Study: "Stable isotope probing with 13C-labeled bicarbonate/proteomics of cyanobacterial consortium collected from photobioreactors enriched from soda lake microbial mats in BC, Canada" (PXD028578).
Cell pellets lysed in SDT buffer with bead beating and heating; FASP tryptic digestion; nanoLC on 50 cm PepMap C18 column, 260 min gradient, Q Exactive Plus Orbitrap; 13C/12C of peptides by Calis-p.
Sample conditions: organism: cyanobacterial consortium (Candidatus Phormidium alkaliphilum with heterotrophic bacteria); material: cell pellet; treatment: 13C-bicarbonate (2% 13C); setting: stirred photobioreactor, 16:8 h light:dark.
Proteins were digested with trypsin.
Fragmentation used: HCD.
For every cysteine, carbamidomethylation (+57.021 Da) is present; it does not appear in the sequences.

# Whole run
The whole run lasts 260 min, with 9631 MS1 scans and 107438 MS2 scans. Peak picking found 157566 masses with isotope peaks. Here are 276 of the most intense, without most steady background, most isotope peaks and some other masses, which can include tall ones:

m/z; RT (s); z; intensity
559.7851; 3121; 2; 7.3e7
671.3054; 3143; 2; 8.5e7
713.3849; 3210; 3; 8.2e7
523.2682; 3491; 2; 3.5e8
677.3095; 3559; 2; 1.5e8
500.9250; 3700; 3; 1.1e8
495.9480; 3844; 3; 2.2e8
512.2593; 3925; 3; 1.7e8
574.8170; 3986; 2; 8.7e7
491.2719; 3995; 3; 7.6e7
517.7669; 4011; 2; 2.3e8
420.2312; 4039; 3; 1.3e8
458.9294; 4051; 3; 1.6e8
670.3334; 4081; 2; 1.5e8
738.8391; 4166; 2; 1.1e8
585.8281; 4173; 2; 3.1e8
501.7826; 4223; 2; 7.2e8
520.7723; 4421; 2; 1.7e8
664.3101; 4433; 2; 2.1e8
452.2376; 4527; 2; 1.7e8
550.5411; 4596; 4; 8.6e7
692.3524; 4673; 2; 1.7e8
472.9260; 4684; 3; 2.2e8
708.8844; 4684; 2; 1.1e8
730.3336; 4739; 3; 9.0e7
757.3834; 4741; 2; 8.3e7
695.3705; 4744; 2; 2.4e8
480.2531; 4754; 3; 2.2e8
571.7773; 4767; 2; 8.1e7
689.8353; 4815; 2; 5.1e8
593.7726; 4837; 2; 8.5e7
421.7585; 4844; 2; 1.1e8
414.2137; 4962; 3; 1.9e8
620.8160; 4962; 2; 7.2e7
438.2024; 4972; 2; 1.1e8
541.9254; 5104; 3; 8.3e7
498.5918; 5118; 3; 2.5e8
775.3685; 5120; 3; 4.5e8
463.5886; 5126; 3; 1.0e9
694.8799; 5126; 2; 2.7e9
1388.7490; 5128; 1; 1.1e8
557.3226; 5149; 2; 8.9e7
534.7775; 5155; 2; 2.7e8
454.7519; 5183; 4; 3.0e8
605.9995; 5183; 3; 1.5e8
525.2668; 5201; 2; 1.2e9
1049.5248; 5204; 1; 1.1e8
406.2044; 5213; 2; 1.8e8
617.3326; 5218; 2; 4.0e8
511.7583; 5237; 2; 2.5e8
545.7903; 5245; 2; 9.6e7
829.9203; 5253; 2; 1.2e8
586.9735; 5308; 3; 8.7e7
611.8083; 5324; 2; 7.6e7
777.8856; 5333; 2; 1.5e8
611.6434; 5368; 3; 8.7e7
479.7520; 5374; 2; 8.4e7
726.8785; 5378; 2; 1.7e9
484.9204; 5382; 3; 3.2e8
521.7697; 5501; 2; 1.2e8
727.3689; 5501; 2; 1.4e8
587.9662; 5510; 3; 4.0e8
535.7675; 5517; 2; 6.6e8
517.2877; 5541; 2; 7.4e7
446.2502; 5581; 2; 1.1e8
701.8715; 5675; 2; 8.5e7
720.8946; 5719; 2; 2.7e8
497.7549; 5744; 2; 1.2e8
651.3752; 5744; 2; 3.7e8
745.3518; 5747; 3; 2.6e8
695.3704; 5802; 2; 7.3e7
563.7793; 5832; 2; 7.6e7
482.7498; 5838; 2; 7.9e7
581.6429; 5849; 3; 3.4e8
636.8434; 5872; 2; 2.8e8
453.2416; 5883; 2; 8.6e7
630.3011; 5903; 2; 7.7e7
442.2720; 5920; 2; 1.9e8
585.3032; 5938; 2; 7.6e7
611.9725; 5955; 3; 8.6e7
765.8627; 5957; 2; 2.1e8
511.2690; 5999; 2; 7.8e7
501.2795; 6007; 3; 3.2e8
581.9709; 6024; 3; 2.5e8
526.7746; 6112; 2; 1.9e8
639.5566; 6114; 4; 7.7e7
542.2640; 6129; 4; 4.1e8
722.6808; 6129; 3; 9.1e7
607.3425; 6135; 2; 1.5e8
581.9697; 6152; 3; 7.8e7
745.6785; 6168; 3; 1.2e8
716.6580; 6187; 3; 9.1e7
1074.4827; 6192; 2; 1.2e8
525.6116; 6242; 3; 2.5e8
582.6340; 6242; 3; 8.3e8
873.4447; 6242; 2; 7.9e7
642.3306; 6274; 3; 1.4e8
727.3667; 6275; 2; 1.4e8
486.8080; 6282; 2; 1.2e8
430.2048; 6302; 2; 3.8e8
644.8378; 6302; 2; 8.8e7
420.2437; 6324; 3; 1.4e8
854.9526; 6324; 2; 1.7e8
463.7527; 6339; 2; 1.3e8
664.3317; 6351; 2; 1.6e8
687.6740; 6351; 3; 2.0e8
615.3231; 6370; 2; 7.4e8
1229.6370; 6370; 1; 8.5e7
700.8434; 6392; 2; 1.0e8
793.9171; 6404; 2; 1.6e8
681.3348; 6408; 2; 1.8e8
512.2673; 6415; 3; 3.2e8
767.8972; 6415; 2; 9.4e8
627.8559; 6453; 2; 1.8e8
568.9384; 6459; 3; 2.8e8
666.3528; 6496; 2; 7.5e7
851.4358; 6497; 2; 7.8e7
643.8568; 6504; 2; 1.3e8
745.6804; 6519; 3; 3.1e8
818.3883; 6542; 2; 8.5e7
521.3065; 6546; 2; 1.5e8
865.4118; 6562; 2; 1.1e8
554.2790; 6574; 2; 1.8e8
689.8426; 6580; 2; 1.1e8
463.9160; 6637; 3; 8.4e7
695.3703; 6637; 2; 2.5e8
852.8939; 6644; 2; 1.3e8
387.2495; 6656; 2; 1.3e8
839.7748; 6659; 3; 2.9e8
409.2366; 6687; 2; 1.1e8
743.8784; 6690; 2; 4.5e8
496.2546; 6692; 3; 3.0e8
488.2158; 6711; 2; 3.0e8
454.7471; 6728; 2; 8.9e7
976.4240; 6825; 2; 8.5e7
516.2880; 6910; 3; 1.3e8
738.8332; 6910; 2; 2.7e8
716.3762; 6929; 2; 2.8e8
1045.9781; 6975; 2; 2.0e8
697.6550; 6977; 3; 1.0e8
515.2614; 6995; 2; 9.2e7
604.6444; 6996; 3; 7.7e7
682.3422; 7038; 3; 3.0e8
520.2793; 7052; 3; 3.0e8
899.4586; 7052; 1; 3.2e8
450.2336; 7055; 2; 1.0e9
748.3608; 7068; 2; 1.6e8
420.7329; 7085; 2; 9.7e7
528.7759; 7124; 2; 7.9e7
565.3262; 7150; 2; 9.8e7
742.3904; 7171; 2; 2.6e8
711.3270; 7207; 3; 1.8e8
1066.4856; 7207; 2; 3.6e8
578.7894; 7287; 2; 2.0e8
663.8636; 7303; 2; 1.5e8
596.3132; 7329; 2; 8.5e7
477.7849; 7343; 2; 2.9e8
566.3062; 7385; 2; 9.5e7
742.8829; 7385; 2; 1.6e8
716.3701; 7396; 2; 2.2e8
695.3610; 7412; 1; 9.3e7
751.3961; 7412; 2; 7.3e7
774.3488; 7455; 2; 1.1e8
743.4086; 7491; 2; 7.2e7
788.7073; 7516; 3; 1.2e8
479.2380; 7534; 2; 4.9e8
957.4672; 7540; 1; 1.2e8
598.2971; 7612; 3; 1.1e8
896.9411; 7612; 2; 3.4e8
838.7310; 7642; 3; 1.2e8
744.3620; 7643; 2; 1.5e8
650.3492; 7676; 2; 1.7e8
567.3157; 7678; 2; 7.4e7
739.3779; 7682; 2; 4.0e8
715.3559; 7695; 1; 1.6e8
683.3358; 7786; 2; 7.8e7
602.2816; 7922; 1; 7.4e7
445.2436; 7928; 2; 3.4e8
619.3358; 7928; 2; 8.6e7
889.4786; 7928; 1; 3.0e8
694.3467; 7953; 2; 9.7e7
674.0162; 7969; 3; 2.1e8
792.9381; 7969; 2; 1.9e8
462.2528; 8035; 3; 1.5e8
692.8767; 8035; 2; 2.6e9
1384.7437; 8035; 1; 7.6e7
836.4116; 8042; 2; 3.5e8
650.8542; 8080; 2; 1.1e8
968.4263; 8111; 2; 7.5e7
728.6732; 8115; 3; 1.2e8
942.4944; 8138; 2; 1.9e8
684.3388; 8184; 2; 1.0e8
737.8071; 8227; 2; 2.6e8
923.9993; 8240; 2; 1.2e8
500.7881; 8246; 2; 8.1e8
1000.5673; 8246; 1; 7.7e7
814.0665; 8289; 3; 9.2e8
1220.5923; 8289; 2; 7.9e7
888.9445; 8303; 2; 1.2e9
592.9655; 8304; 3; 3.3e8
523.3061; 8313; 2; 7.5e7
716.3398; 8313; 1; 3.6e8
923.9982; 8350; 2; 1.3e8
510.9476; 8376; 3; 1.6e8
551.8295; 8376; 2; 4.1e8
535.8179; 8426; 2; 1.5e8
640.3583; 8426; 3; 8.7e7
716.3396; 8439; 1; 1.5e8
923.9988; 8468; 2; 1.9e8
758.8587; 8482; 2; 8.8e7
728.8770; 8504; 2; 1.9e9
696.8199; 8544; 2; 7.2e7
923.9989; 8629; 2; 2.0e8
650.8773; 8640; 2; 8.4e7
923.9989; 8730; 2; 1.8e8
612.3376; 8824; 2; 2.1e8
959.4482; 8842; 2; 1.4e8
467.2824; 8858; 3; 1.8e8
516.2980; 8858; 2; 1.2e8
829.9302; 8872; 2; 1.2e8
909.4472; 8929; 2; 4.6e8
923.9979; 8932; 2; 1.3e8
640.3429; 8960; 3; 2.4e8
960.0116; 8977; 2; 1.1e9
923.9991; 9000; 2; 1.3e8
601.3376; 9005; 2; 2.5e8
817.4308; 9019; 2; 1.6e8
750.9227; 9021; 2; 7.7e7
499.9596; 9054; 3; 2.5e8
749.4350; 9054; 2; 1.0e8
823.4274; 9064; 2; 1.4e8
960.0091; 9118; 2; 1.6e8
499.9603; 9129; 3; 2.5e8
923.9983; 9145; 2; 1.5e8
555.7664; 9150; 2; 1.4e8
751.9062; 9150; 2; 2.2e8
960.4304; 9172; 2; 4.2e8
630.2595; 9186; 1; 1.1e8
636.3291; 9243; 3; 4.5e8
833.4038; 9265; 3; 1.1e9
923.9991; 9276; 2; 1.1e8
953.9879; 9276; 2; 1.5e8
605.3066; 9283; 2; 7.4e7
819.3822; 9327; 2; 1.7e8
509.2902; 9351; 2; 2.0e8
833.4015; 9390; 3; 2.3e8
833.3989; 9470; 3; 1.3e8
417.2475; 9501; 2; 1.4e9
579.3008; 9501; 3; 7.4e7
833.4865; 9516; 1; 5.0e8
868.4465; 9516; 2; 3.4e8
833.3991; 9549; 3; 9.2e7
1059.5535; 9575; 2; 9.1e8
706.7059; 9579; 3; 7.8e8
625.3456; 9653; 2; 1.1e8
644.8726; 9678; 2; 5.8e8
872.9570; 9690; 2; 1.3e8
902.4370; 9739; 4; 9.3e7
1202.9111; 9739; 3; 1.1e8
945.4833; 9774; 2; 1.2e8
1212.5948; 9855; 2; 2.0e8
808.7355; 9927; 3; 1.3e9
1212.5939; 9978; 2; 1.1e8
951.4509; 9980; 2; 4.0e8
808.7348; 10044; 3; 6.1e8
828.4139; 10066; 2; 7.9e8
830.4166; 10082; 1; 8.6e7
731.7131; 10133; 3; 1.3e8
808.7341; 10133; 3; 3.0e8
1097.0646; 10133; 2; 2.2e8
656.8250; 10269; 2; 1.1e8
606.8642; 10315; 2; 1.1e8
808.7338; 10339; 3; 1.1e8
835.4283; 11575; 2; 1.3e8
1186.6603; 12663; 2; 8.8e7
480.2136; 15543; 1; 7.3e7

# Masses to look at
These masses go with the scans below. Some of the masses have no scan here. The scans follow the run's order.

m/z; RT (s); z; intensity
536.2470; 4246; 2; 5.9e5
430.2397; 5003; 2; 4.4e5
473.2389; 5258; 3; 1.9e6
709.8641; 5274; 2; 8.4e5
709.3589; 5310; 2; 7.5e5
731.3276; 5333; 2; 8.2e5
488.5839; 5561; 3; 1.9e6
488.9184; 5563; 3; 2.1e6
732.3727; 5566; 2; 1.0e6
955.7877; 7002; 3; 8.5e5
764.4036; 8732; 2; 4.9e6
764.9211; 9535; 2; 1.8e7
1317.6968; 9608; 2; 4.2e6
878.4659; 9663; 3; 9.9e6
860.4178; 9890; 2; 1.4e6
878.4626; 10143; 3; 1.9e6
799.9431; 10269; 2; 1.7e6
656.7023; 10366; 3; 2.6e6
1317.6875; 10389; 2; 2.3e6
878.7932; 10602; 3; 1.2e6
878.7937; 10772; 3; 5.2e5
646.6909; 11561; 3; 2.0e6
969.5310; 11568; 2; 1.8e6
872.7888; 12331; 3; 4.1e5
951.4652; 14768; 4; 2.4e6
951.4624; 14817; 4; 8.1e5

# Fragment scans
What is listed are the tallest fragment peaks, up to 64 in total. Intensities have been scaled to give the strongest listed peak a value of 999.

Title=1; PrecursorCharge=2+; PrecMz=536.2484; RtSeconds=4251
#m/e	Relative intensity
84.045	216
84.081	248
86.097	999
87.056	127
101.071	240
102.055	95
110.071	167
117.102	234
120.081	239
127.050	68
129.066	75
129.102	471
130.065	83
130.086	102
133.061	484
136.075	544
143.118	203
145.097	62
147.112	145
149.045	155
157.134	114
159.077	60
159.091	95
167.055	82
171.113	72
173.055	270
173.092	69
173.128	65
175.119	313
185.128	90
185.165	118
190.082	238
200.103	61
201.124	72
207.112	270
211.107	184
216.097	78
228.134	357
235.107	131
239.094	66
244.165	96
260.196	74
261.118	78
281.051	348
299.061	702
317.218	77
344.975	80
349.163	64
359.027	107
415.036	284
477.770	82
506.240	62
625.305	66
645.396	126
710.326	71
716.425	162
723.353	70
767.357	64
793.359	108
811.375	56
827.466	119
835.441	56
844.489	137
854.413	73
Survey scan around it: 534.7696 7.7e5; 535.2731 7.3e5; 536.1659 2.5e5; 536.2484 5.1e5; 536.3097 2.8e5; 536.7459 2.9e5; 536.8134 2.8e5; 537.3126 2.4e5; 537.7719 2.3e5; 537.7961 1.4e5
Peak labels:
- 87.056: N immonium
- 120.081: F immonium
- 133.061: y1
- 136.075: Y immonium
- 173.055: y2-NH3
- 190.082: y2
- 261.118: y3
- 506.240: b4
- 710.326: b6
- 793.359: b7-H2O
- 811.375: b7
Peptide call: RYDAFGTAGN (99%)

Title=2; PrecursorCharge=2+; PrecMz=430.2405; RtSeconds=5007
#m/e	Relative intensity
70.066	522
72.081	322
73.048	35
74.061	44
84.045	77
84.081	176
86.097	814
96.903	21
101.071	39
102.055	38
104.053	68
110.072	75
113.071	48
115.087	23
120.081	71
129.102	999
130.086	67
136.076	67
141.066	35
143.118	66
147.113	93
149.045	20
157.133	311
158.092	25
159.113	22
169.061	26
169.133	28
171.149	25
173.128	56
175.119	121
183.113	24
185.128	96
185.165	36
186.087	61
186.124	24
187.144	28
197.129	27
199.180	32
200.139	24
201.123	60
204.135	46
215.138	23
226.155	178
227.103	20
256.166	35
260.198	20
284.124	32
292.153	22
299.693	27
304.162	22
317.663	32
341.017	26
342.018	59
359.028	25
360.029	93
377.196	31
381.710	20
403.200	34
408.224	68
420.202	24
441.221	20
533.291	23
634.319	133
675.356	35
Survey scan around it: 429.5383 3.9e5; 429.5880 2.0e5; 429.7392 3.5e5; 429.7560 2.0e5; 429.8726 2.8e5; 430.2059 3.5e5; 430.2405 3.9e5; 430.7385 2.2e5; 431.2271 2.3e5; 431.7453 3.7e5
Peak labels:
- 70.066: P immonium
- 84.045: E-H2O immonium
- 84.081: K-NH3 immonium
- 102.055: E immonium
- 120.081: F immonium
- 129.102: y1-H2O
- 130.086: y1-NH3
- 147.113: y1
- 186.124: y2-H2O
- 204.135: y2
- 226.155: b2
- 284.124: internal PEG
- 317.663: y6++
- 381.710: y7++
- 408.224: y4
- 634.319: y6
Peptide call: PKPEGFGK (75%)

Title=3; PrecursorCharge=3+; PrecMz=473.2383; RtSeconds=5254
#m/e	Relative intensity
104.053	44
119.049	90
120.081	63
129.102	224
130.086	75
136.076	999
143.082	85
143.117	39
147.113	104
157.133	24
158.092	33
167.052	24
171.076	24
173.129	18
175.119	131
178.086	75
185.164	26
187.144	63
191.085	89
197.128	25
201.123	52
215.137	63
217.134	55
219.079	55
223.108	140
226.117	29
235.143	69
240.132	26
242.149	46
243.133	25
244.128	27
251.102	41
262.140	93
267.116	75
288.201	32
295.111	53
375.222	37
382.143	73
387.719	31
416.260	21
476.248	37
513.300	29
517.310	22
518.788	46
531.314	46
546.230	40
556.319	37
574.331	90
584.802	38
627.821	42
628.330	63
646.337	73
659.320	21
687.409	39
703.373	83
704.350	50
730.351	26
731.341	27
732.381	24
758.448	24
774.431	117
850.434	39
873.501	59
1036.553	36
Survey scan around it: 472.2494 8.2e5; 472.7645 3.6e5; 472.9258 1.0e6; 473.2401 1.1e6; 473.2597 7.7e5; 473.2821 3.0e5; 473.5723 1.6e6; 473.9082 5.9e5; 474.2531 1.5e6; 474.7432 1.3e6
Peak labels:
- 104.053: M immonium
- 129.102: y1-H2O
- 130.086: y1-NH3
- 136.076: Y immonium
- 147.113: y1
- 191.085: internal SM-CO
- 219.079: internal SM
- 223.108: a2
- 244.128: y2-H2O
- 251.102: b2
- 262.140: y2
- 267.116: internal MY-CO
- 295.111: internal MY
- 375.222: y3
- 382.143: b3
- 387.719: y7++
- 513.300: y5-H2O
- 518.788: y9++
- 531.314: y5
- 627.821: y11++
- 628.330: y6-H2O
- 646.337: y6
- 774.431: y7
- 873.501: y8
- 1036.553: y9
Peptide call: YSMYVKDGVIDK (99%)

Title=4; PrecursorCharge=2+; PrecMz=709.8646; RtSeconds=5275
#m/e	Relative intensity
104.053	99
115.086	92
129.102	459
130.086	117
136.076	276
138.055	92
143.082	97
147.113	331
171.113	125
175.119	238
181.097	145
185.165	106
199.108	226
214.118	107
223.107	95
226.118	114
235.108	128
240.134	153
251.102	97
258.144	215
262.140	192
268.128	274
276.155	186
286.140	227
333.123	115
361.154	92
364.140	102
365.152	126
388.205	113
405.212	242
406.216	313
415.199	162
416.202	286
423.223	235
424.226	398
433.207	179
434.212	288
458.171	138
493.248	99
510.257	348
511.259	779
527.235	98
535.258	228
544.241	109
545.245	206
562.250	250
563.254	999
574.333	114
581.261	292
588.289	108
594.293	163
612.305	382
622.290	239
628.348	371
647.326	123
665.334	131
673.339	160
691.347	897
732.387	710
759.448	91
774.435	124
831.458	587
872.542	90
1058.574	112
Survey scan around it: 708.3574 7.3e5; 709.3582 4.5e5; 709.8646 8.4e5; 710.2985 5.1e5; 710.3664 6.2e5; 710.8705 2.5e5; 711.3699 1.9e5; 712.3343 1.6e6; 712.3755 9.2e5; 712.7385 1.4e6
Peak labels:
- 104.053: M immonium
- 129.102: y1-H2O
- 130.086: y1-NH3
- 136.076: Y immonium
- 147.113: y1
- 223.107: a2
- 251.102: b2
- 262.140: y2
- 364.140: b3-H2O
- 774.435: y7
Peptide call: YSMYVKDGVIDK isolated at M+1 (35%); else AAAM(+15.99)NIVPTSTGAAK (35%)
Another sequence also explains some of the peaks.

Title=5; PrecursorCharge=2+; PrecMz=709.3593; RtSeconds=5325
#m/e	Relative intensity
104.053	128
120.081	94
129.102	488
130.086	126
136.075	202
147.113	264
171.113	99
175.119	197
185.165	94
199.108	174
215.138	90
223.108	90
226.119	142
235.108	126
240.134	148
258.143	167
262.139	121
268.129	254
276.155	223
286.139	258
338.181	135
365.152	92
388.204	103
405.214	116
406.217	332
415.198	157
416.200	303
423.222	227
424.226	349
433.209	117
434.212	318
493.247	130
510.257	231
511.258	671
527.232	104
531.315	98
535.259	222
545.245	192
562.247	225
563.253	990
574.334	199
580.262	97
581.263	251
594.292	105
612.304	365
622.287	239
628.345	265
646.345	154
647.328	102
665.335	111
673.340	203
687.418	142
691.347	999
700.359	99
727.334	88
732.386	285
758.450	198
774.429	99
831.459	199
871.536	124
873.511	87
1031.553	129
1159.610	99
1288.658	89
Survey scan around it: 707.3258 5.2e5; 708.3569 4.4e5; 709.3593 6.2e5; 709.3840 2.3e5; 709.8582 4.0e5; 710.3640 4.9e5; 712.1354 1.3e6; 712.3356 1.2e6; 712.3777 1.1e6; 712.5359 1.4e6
The same neutral mass as scan 3, at another charge. Recurring here: that scan's y1, y2, y5, y6, y7 and y8.
Peak labels:
- 104.053: M immonium
- 129.102: y1-H2O
- 130.086: y1-NH3
- 136.075: Y immonium
- 147.113: y1
- 223.108: a2
- 262.139: y2
- 531.315: y5
- 646.345: y6
- 700.359: prec-H2O++
- 774.429: y7
- 873.511: y8
Peptide call: YSMYVKDGVIDK (90%)

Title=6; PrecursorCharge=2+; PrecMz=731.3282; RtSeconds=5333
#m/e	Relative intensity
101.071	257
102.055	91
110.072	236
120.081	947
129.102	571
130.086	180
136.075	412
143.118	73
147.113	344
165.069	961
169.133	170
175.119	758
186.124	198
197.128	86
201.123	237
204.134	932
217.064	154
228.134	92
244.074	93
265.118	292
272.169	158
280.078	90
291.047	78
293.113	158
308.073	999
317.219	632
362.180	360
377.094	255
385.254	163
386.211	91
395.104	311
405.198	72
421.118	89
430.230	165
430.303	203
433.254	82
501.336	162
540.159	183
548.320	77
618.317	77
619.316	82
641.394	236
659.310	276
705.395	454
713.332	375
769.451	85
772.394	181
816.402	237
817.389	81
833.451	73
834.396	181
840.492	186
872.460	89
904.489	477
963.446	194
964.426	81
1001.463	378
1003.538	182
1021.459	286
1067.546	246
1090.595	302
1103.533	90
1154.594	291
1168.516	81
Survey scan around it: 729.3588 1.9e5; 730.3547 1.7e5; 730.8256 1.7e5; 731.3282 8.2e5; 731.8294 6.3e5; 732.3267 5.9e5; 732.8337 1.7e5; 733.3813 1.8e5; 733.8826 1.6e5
Peak labels:
- 101.071: Q immonium
- 129.102: y1-H2O
- 130.086: y1-NH3
- 136.075: Y immonium
- 147.113: y1
- 186.124: y2-H2O
- 204.134: y2
- 244.074: b2-CH4SO
- 280.078: a2
- 308.073: b2
- 317.219: y3
- 377.094: b3-H2O
- 395.104: b3
- 430.303: y4
- 501.336: y5
- 540.159: b4-H2O
- 641.394: y7-CH4SO
- 705.395: y7
- 769.451: y8-CH4SO
- 833.451: y8
- 840.492: y9-CH4SO
- 904.489: y9
- 1067.546: y10
- 1154.594: y11
Peptide call: M(+15.99)CSYAQGM(+15.99)ALLGK (99%)

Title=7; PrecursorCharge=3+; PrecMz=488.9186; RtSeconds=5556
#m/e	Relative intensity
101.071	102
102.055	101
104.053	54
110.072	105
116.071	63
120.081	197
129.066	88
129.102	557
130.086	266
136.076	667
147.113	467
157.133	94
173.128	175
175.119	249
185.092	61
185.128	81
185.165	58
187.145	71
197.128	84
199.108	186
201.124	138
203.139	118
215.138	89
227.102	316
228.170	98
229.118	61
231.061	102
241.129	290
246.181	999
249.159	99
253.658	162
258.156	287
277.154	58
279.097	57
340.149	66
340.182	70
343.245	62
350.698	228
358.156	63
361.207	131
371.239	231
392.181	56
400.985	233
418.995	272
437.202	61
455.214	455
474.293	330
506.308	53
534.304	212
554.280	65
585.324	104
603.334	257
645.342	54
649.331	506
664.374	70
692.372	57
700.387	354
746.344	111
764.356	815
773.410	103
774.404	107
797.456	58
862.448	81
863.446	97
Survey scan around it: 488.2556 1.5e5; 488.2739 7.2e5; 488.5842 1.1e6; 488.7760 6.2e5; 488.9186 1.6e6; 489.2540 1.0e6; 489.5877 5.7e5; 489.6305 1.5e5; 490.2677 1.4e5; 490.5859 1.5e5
Peak labels:
- 102.055: E immonium
- 129.102: y1-H2O
- 130.086: y1-NH3
- 136.076: Y immonium
- 147.113: y1
- 199.108: internal PE-CO
- 201.124: internal LD-CO
- 227.102: internal PE
- 228.170: y2-H2O
- 229.118: internal LD
- 231.061: internal DD
- 241.129: b2-NH3
- 246.181: y2
- 249.159: internal LY-CO
- 258.156: b2
- 277.154: internal LY
- 279.097: internal YD
- 343.245: a3
- 350.698: y6++
- 361.207: y3
- 371.239: b3
- 392.181: internal LYD
- 455.214: internal DPEL
- 474.293: y4
- 506.308: a4
- 534.304: b4
- 554.280: internal PELDV
- 585.324: y5-H2O
- 603.334: y5
- 649.331: b5
- 700.387: y6
- 746.344: b6-H2O
- 764.356: b6
Peptide call: TRLYDDPELDVK isolated at M+1 (99%)

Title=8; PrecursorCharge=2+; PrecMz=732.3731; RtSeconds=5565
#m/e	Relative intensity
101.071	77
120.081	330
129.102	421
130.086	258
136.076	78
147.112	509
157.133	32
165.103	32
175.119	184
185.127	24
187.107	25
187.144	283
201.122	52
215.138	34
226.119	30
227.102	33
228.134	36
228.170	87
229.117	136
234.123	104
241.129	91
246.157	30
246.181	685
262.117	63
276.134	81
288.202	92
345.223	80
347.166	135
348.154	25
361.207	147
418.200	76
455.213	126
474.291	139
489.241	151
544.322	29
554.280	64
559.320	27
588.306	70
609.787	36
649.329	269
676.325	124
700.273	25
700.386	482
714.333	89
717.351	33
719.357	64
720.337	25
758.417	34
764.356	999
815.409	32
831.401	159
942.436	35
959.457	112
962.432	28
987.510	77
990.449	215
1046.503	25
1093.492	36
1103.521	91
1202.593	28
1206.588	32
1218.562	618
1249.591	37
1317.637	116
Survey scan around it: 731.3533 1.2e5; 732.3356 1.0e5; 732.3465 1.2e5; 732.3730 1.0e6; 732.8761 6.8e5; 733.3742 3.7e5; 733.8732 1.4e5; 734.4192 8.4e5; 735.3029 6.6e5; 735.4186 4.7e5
Peak labels:
- 129.102: y1-H2O
- 130.086: y1-NH3
- 136.076: Y immonium
- 147.112: y1
- 201.122: internal LD-CO
- 227.102: internal PE
- 228.170: y2-H2O
- 229.117: internal LD
- 241.129: b2-NH3
- 246.181: y2
- 361.207: y3
- 455.213: internal DPEL
- 474.291: y4
- 554.280: internal PELDV
- 609.787: b10++
- 649.329: b5
- 700.386: y6
- 764.356: b6
- 815.409: y7
- 990.449: b8
- 1093.492: y9
- 1206.588: y10
- 1218.562: b10
- 1317.637: b11
Peptide call: TRLYDDPELDVK (99%)

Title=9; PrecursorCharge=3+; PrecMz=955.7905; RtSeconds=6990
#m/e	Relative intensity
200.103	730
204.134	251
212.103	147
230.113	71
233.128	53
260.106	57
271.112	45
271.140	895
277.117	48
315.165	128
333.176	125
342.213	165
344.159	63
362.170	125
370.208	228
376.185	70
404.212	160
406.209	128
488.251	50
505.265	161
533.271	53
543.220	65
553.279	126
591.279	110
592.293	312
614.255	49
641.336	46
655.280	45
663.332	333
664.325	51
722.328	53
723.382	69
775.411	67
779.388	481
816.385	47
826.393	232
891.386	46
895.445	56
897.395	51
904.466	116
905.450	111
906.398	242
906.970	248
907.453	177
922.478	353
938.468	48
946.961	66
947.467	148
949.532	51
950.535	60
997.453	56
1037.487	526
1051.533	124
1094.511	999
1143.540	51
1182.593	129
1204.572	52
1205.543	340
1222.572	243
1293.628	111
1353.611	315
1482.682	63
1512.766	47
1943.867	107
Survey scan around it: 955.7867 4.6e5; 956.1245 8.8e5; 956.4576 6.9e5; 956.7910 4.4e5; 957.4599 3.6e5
Peak labels:
- 200.103: b2
- 204.134: y2
- 212.103: internal PN
- 230.113: internal TQ
- 260.106: internal QM
- 271.140: b3
- 315.165: y3-H2O
- 333.176: y3
- 342.213: a4
- 344.159: internal PYT-H2O
- 362.170: internal PYT
- 370.208: b4
- 404.212: y4
- 406.209: internal YNK
- 505.265: y5
- 533.271: b5
- 553.279: internal YNKF
- 591.279: internal PYTTQ
- 592.293: y6
- 663.332: y7
- 775.411: b7
- 826.393: y8
- 904.466: b8-H2O
- 905.450: b8-NH3
- 922.478: b8
- 1037.487: y10
- 1094.511: y11
- 1182.593: b10
- 1205.543: y12-NH3
- 1222.572: y12
- 1353.611: y13
- 1943.867: y18
Peptide call: AQAVYNKFPYTTQMQGPNYASTAEGK (99%)

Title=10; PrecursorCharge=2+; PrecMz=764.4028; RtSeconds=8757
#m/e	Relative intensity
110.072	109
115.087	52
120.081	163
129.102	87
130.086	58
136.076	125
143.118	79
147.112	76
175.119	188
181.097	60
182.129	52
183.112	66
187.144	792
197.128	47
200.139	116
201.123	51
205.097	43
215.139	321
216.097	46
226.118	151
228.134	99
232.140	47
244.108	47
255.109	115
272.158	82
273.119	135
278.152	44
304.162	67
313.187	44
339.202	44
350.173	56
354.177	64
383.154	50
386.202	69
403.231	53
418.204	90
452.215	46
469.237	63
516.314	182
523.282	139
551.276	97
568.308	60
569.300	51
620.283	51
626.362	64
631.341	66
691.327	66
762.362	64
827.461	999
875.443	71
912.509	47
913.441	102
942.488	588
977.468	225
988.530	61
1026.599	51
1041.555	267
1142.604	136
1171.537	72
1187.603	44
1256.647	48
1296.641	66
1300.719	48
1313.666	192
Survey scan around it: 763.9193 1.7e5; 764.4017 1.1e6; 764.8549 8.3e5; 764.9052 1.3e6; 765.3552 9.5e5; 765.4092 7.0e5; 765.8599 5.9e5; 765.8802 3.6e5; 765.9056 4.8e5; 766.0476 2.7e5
Peak labels:
- 175.119: y1
- 183.112: internal TV-H2O
- 187.144: a2
- 197.128: b2-H2O
- 201.123: internal TV
- 215.139: b2
- 216.097: internal NT
- 255.109: internal GNT-H2O
- 272.158: b3
- 273.119: internal GNT
- 304.162: y2
- 386.202: b4
- 403.231: y3
- 469.237: b5-H2O
- 516.314: y4
- 568.308: b6-H2O
- 631.341: y5
- 827.461: y7
- 942.488: y8
- 1041.555: y9
- 1142.604: y10
- 1256.647: y11
- 1296.641: y12-NH3
- 1313.666: y12
Peptide call: TLGNTVDPVDLVER (99%)

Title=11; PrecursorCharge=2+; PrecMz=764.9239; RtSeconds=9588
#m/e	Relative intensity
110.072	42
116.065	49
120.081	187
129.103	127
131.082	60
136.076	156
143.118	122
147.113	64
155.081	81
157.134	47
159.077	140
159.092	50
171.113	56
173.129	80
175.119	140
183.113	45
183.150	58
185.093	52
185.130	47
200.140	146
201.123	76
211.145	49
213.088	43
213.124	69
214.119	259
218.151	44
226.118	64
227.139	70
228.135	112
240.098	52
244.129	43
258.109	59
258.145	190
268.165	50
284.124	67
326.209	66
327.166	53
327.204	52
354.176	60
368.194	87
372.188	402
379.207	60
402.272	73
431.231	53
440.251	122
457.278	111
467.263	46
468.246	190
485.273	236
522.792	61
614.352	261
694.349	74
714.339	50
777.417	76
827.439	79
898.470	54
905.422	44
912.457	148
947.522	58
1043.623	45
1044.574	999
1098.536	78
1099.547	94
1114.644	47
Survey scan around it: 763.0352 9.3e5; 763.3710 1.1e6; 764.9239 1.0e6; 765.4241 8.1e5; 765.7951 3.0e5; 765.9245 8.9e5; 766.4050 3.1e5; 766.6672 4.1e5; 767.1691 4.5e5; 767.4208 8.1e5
Peak labels:
- 129.103: y1-H2O
- 131.082: a2
- 136.076: Y immonium
- 143.118: internal AV-CO
- 147.113: y1
- 155.081: internal PG
- 157.134: internal AL-CO
- 159.077: b2
- 171.113: internal AV
- 183.150: internal IP-CO
- 185.093: internal PD-CO
- 185.130: internal AL
- 200.140: y2-H2O
- 201.123: y2-NH3
- 211.145: internal IP
- 213.088: internal PD
- 214.119: internal VN
- 218.151: y2
- 228.135: internal NI
- 258.145: b3
- 268.165: internal IPG
- 284.124: internal PDA
- 327.204: internal VNI
- 354.176: b4-H2O
- 372.188: b4
- 402.272: y4
- 431.231: internal PGLY
- 457.278: a5
- 467.263: b5-H2O
- 468.246: b5-NH3
- 485.273: b5
- 522.792: y10++
- 614.352: y6
- 777.417: y7
- 898.470: b9-NH3
- 947.522: y9
- 1044.574: y10
Peptide call: SAVNIPGLYPDALAK (99%)

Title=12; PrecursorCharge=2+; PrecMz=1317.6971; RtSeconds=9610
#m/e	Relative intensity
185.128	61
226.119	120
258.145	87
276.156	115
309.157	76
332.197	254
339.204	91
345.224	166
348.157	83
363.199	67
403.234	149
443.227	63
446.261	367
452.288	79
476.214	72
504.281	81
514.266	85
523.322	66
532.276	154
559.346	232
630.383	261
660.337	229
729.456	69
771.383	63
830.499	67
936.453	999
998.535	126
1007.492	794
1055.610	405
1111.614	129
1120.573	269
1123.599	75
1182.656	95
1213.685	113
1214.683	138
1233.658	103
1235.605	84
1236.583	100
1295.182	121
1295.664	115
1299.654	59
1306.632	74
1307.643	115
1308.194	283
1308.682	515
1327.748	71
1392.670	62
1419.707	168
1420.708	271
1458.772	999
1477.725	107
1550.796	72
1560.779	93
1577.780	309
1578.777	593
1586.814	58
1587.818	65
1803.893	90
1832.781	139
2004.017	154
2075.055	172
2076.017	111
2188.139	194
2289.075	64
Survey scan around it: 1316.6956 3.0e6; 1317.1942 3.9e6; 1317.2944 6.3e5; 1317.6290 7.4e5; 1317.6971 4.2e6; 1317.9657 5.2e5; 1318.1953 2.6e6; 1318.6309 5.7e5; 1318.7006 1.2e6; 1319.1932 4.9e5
Peak labels:
- 258.145: y2-H2O
- 276.156: y2
- 559.346: y5
- 630.383: y6
- 729.456: y7
- 1306.632: b11
- 1307.643: b11 isotope
- 1308.682: prec-H2O++
- 1419.707: b12
- 1420.708: b12 isotope
- 1577.780: b14
- 2076.017: b20
Peptide call: CLNGLRETYQALGTPGSSVAVAIQ(+0.98)K (60%); else CLNGLRETYQALGTPGSSVAVAIQK isolated at M+1 (5%)
Deamidation and a 13C precursor both add about 1 Da.

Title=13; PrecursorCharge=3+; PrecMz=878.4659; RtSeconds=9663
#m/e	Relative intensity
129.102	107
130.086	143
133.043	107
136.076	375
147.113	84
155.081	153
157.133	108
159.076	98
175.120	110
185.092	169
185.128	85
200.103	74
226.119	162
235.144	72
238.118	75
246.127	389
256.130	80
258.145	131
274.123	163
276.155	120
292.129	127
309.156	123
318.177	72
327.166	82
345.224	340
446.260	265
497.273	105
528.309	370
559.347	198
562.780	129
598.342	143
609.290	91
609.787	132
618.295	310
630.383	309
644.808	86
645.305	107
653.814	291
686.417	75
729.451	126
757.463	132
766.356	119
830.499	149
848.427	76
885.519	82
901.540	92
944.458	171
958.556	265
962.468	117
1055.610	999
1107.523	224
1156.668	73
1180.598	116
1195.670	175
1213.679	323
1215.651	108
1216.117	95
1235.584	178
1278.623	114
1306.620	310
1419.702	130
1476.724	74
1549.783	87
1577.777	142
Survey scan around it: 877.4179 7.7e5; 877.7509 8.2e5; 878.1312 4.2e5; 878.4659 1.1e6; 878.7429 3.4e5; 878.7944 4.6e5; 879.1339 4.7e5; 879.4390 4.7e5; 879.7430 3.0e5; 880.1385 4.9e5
Peak labels:
- 129.102: y1-H2O
- 130.086: y1-NH3
- 133.043: a1
- 136.076: Y immonium
- 147.113: y1
- 238.118: internal GTP-H2O
- 246.127: a2
- 256.130: internal GTP
- 258.145: y2-NH3
- 274.123: b2
- 609.290: b10-H2O++
- 609.787: b10-NH3++
- 618.295: b10++
- 644.808: b11-H2O++
- 645.305: b11-NH3++
- 653.814: b11++
- 944.458: b8
- 1107.523: b9
- 1235.584: b10
- 1278.623: a11
- 1306.620: b11
- 1419.702: b12
- 1476.724: b13
- 1549.783: a14
- 1577.777: b14
Peptide call: CLNGLRETYQALGTPGSSVAVAIQK (90%)

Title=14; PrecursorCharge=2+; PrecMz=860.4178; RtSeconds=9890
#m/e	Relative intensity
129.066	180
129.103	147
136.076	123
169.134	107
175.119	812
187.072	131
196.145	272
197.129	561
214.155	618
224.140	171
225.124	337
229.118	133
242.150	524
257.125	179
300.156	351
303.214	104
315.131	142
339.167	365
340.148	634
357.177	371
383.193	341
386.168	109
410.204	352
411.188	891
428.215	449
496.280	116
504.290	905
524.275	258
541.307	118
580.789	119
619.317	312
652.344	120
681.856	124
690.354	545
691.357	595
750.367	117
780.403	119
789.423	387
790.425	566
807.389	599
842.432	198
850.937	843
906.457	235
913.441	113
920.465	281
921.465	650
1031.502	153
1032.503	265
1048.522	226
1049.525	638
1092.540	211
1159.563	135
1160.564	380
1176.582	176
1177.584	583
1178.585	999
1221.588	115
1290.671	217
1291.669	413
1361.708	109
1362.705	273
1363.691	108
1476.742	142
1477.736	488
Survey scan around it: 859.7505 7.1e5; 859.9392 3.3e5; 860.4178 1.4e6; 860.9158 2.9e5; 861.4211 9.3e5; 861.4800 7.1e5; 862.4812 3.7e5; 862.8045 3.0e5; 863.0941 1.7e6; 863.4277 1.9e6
Peak labels:
- 129.066: b2
- 129.103: y1-H2O
- 136.076: Y immonium
- 214.155: a3
- 224.140: b3-H2O
- 242.150: b3
- 300.156: internal AID
- 339.167: b4-H2O
- 357.177: b4
- 410.204: b5-H2O
- 428.215: b5
- 750.367: y6
- 807.389: y7
- 906.457: y8
- 913.441: b9
- 1092.540: y9
- 1221.588: y10
Peptide call: GAIDAAEWVGPYDDLK (99%)

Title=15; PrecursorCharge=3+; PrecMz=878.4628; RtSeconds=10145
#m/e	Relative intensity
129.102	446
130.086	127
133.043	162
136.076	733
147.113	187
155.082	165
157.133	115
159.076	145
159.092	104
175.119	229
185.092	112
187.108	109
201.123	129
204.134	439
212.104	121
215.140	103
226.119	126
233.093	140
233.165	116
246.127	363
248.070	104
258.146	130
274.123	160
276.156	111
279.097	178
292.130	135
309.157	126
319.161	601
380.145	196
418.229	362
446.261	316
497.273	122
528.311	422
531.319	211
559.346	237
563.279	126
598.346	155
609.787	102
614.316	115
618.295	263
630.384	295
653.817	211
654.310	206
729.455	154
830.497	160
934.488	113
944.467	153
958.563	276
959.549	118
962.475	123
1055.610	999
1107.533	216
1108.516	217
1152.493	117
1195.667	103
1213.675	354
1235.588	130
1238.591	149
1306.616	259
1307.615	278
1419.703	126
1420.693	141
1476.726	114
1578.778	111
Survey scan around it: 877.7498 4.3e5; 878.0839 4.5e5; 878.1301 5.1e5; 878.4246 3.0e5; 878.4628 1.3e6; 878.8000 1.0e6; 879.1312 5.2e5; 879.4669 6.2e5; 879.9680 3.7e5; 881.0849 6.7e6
The same precursor as scan 13, but 8 min later. Shared peaks include that scan's b9, b10, b10++, b11, b11++, b12, b13 and y1.
Peak labels:
- 129.102: y1-H2O
- 130.086: y1-NH3
- 133.043: a1
- 136.076: Y immonium
- 147.113: y1
- 246.127: a2
- 258.146: y2-NH3
- 274.123: b2
- 609.787: b10-NH3++
- 618.295: b10++
- 653.817: b11++
- 944.467: b8
- 959.549: y10
- 1107.533: b9
- 1235.588: b10
- 1306.616: b11
- 1307.615: b11 isotope
- 1419.703: b12
- 1476.726: b13
Peptide call: CLNGLRETYQALGTPGSSVAVAIQK (90%)

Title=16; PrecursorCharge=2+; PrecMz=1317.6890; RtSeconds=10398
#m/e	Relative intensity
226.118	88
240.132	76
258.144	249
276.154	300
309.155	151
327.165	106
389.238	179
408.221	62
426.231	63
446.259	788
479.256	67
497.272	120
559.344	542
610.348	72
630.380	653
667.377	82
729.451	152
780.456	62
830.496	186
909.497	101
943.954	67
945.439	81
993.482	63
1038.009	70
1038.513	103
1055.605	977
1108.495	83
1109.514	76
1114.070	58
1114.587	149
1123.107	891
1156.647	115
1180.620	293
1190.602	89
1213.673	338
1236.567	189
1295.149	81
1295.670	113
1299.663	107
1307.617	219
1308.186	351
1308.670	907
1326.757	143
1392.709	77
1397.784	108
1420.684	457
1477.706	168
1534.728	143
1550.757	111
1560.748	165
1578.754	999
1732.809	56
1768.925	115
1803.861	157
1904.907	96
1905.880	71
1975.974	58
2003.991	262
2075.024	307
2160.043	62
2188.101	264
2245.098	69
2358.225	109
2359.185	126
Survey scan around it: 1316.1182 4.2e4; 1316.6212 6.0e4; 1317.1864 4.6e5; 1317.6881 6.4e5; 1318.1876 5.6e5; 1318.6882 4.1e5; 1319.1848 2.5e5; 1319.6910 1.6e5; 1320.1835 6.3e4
Peak labels: nothing assigned
Peptide call: none found

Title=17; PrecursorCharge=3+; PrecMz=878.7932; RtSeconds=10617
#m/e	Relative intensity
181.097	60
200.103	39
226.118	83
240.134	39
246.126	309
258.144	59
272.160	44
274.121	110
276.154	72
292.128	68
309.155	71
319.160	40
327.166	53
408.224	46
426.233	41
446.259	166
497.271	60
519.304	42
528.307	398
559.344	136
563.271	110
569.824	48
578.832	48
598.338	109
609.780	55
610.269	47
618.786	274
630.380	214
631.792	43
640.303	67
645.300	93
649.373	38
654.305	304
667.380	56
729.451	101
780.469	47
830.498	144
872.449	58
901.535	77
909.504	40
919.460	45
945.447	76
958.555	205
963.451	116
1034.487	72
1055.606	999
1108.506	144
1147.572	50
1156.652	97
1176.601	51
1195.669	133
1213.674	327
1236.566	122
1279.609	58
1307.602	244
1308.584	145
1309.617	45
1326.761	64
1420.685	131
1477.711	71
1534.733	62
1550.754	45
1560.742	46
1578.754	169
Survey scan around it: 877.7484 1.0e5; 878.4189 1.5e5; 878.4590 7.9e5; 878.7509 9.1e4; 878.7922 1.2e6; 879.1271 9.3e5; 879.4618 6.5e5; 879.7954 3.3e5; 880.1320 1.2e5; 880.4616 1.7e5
Compared with scan 13, the neutral mass is about 0.98 Da heavier. Recurring here: that scan's b2. Shifted by that mass, divided by the ion's charge: that scan's b8 to 945.447, b9 to 1108.506, b10 to 1236.566, b10++ to 618.786, b11 to 1307.602.
Peak labels:
- 246.126: a2
- 258.144: y2-NH3
- 272.160: internal LGT
- 274.121: b2
- 609.780: b10-H2O++
- 610.269: b10-NH3++
- 618.786: b10++
- 645.300: b11-H2O++
- 654.305: b11++
- 945.447: b8
- 1108.506: b9
- 1236.566: b10
- 1279.609: a11
- 1307.602: b11
- 1420.685: b12
- 1477.711: b13
- 1550.754: a14
- 1560.742: b14-H2O
- 1578.754: b14
Peptide call: CLN(+0.98)GLRETYQALGTPGSSVAVAIQK (85%)

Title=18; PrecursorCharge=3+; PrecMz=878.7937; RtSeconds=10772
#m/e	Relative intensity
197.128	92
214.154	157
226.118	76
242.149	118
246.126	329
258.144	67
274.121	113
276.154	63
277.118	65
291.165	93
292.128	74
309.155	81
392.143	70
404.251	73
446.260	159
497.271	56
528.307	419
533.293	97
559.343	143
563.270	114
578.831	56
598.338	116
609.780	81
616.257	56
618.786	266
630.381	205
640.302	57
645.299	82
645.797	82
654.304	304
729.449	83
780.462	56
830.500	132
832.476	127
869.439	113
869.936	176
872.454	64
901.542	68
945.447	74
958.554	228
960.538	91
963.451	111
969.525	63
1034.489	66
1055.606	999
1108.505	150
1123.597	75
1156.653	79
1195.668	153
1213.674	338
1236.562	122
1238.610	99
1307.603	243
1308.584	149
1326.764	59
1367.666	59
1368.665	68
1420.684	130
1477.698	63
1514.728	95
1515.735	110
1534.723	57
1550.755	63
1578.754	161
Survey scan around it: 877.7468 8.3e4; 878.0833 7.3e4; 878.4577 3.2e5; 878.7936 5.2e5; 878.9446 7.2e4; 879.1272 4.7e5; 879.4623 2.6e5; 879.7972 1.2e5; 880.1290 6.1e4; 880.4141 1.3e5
Same precursor as scan 17, but 3 min later. Shared peaks include scan 17's b9, b10, b10++, b11, b11++, b12, b13 and b14.
Peak labels:
- 242.149: internal ALG
- 246.126: a2
- 258.144: y2-NH3
- 274.121: b2
- 609.780: b10-H2O++
- 618.786: b10++
- 645.299: b11-H2O++
- 645.797: b11-NH3++
- 654.304: b11++
- 945.447: b8
- 1108.505: b9
- 1123.597: y22++
- 1236.562: b10
- 1307.603: b11
- 1420.684: b12
- 1477.698: b13
- 1550.755: a14
- 1578.754: b14
Peptide call: CLN(+0.98)GLRETYQALGTPGSSVAVAIQK (85%)

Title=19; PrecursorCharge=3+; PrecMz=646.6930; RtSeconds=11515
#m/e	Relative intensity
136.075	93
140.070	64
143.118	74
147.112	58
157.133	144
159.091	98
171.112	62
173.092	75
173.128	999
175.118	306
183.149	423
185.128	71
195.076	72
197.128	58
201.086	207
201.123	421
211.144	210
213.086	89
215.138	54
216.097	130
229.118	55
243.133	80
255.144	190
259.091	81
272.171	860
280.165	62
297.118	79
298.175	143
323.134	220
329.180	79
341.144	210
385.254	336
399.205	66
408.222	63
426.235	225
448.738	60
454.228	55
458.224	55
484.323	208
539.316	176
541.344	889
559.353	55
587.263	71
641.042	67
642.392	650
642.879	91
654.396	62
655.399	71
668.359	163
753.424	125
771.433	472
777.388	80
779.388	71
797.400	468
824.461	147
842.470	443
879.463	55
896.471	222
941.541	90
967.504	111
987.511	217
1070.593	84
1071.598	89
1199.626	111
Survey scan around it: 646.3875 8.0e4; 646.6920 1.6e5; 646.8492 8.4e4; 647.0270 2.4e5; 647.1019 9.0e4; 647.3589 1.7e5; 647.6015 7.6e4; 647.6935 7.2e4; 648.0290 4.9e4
Peak labels:
- 143.118: internal VA-CO
- 171.112: internal VA
- 173.092: internal AE-CO
- 173.128: a2
- 175.118: y1
- 183.149: internal IP-CO
- 201.086: internal AE
- 201.123: b2
- 211.144: internal IP
- 215.138: internal LE-CO
- 216.097: internal SQ
- 229.118: internal EV
- 243.133: internal LE
- 255.144: y2-NH3
- 259.091: internal EE
- 272.171: y2
- 280.165: b3-H2O
- 298.175: b3
- 329.180: internal ISQ
- 385.254: y3
- 426.235: internal PISQ
- 458.224: internal SQLE
- 484.323: y4
- 539.316: internal PISQL
- 541.344: y5
- 642.392: y6
- 668.359: internal PISQLE
- 753.424: y7-H2O
- 771.433: y7
- 824.461: y8-H2O
- 842.470: y8
- 941.541: y9
- 1199.626: y11
Peptide call: SIPISQLEEVAETGVIPR (90%)

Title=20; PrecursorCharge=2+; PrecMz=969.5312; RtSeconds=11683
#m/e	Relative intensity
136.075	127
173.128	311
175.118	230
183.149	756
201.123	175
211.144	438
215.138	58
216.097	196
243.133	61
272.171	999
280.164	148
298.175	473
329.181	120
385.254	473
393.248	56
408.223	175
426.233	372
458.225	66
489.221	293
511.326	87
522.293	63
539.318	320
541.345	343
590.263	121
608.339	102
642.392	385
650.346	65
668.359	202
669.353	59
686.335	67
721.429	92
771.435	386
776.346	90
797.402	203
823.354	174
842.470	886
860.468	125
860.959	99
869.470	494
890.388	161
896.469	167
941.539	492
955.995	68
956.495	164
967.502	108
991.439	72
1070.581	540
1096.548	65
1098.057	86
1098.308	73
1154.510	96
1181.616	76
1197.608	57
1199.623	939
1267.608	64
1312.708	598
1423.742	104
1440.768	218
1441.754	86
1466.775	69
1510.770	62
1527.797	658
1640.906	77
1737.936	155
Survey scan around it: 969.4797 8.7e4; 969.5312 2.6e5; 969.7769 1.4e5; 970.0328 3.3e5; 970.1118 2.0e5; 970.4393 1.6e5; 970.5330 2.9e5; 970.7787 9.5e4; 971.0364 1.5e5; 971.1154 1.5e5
Same neutral mass as scan 19, at another charge, but 3 min later. Recurring here: that scan's y2, y3, y5, y6, y7, y8, y9 and y11.
Peak labels:
- 173.128: a2
- 175.118: y1
- 183.149: internal IP-CO
- 201.123: b2
- 211.144: internal IP
- 215.138: internal LE-CO
- 216.097: internal SQ
- 243.133: internal LE
- 272.171: y2
- 280.164: b3-H2O
- 298.175: b3
- 329.181: internal ISQ
- 385.254: y3
- 393.248: b4-H2O
- 426.233: internal PISQ
- 458.225: internal SQLE
- 539.318: internal PISQL
- 541.345: y5
- 608.339: b6-H2O
- 642.392: y6
- 668.359: internal PISQLE
- 721.429: b7-H2O
- 771.435: y7
- 842.470: y8
- 860.468: y16-H2O++
- 860.959: y16-NH3++
- 869.470: y16++
- 941.539: y9
- 1070.581: y10
- 1181.616: y11-H2O
- 1199.623: y11
- 1312.708: y12
- 1423.742: y13-NH3
- 1440.768: y13
- 1510.770: y14-NH3
- 1527.797: y14
- 1737.936: y16
Peptide call: SIPISQLEEVAETGVIPR (99%)

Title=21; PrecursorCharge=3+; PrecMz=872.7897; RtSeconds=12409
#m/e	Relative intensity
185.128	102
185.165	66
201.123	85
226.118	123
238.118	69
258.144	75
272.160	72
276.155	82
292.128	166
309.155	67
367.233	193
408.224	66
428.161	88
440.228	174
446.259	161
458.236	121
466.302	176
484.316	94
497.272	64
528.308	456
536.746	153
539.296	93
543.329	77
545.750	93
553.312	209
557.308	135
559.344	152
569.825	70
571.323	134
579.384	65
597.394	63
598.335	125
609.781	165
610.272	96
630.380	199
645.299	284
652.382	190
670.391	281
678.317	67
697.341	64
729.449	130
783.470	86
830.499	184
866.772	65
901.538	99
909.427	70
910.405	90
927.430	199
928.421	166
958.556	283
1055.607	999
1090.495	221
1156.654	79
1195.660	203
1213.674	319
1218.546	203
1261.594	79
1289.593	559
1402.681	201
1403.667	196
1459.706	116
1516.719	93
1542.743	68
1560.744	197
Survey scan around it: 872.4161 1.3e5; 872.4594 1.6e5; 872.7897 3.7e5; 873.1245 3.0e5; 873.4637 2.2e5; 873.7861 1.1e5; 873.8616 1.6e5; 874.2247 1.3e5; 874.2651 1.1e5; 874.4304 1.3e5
Peak labels:
- 258.144: y2-NH3
- 272.160: internal LGT
- 428.161: b4
- 536.746: b9-H2O++
- 545.750: b9++
- 609.781: b10++
- 645.299: b11++
- 697.341: b6
- 866.772: prec-H2O+++
- 909.427: b8-H2O
- 910.405: b8-NH3
- 927.430: b8
- 1090.495: b9
- 1218.546: b10
- 1261.594: a11
- 1289.593: b11
- 1402.681: b12
- 1459.706: b13
- 1542.743: b14-H2O
- 1560.744: b14
Peptide call: CLN(-17.03)GLRETYQALGTPGSSVAVAIQK (35%)

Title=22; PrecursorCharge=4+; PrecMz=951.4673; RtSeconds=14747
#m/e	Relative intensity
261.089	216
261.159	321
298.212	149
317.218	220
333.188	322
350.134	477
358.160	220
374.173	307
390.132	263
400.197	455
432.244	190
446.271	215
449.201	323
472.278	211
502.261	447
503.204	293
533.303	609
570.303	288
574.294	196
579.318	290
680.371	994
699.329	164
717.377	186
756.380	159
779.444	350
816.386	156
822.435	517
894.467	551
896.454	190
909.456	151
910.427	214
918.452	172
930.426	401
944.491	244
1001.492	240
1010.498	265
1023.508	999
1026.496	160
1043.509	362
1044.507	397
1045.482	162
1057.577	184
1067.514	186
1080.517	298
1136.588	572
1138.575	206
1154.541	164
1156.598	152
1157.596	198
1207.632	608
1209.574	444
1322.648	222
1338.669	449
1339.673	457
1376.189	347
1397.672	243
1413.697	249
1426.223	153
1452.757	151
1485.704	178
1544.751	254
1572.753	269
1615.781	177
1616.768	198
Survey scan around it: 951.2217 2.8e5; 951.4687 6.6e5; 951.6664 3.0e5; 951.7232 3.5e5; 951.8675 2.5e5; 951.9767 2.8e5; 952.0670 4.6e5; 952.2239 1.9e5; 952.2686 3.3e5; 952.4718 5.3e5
Peak labels: nothing assigned
Peptide call: unknown

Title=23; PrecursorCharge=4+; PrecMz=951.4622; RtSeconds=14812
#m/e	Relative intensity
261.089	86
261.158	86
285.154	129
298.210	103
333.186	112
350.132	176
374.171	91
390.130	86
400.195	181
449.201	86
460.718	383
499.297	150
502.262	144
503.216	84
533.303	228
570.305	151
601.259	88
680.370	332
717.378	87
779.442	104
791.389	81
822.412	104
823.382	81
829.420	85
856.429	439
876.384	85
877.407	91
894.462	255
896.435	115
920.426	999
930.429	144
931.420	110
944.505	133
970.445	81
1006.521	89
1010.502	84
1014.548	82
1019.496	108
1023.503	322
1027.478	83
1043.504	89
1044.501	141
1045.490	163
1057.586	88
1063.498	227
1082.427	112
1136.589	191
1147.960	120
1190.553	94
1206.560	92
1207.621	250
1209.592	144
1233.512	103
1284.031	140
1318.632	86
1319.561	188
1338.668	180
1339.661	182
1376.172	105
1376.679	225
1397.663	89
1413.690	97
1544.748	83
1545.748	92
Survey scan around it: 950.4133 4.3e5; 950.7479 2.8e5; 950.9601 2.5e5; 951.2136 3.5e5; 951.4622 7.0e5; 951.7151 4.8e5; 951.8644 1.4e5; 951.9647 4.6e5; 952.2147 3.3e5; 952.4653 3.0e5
Peak labels: nothing assigned
Peptide call: unassigned

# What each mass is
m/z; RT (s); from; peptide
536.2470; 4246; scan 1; RYDAFGTAGN
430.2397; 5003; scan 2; PKPEGFGK (uncertain)
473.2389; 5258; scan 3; YSMYVKDGVIDK
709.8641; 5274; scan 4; YSMYVKDGVIDK isolated at M+1 (only a guess)
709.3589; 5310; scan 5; YSMYVKDGVIDK
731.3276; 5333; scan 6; M(+15.99)CSYAQGM(+15.99)ALLGK
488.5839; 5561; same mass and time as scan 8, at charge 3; TRLYDDPELDVK
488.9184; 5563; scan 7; TRLYDDPELDVK isolated at M+1
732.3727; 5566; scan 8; TRLYDDPELDVK
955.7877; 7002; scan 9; AQAVYNKFPYTTQMQGPNYASTAEGK
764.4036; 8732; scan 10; TLGNTVDPVDLVER
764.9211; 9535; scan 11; SAVNIPGLYPDALAK
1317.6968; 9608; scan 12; CLNGLRETYQALGTPGSSVAVAIQ(+0.98)K (uncertain)
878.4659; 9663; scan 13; CLNGLRETYQALGTPGSSVAVAIQK
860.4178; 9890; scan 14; GAIDAAEWVGPYDDLK
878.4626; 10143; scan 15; CLNGLRETYQALGTPGSSVAVAIQK
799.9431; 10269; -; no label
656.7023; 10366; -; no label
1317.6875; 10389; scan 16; no label
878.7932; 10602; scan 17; CLN(+0.98)GLRETYQALGTPGSSVAVAIQK
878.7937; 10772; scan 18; CLN(+0.98)GLRETYQALGTPGSSVAVAIQK
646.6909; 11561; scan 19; SIPISQLEEVAETGVIPR
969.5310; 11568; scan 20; SIPISQLEEVAETGVIPR
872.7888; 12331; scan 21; CLN(-17.03)GLRETYQALGTPGSSVAVAIQK (only a guess)
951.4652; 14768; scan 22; no label
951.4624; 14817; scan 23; no label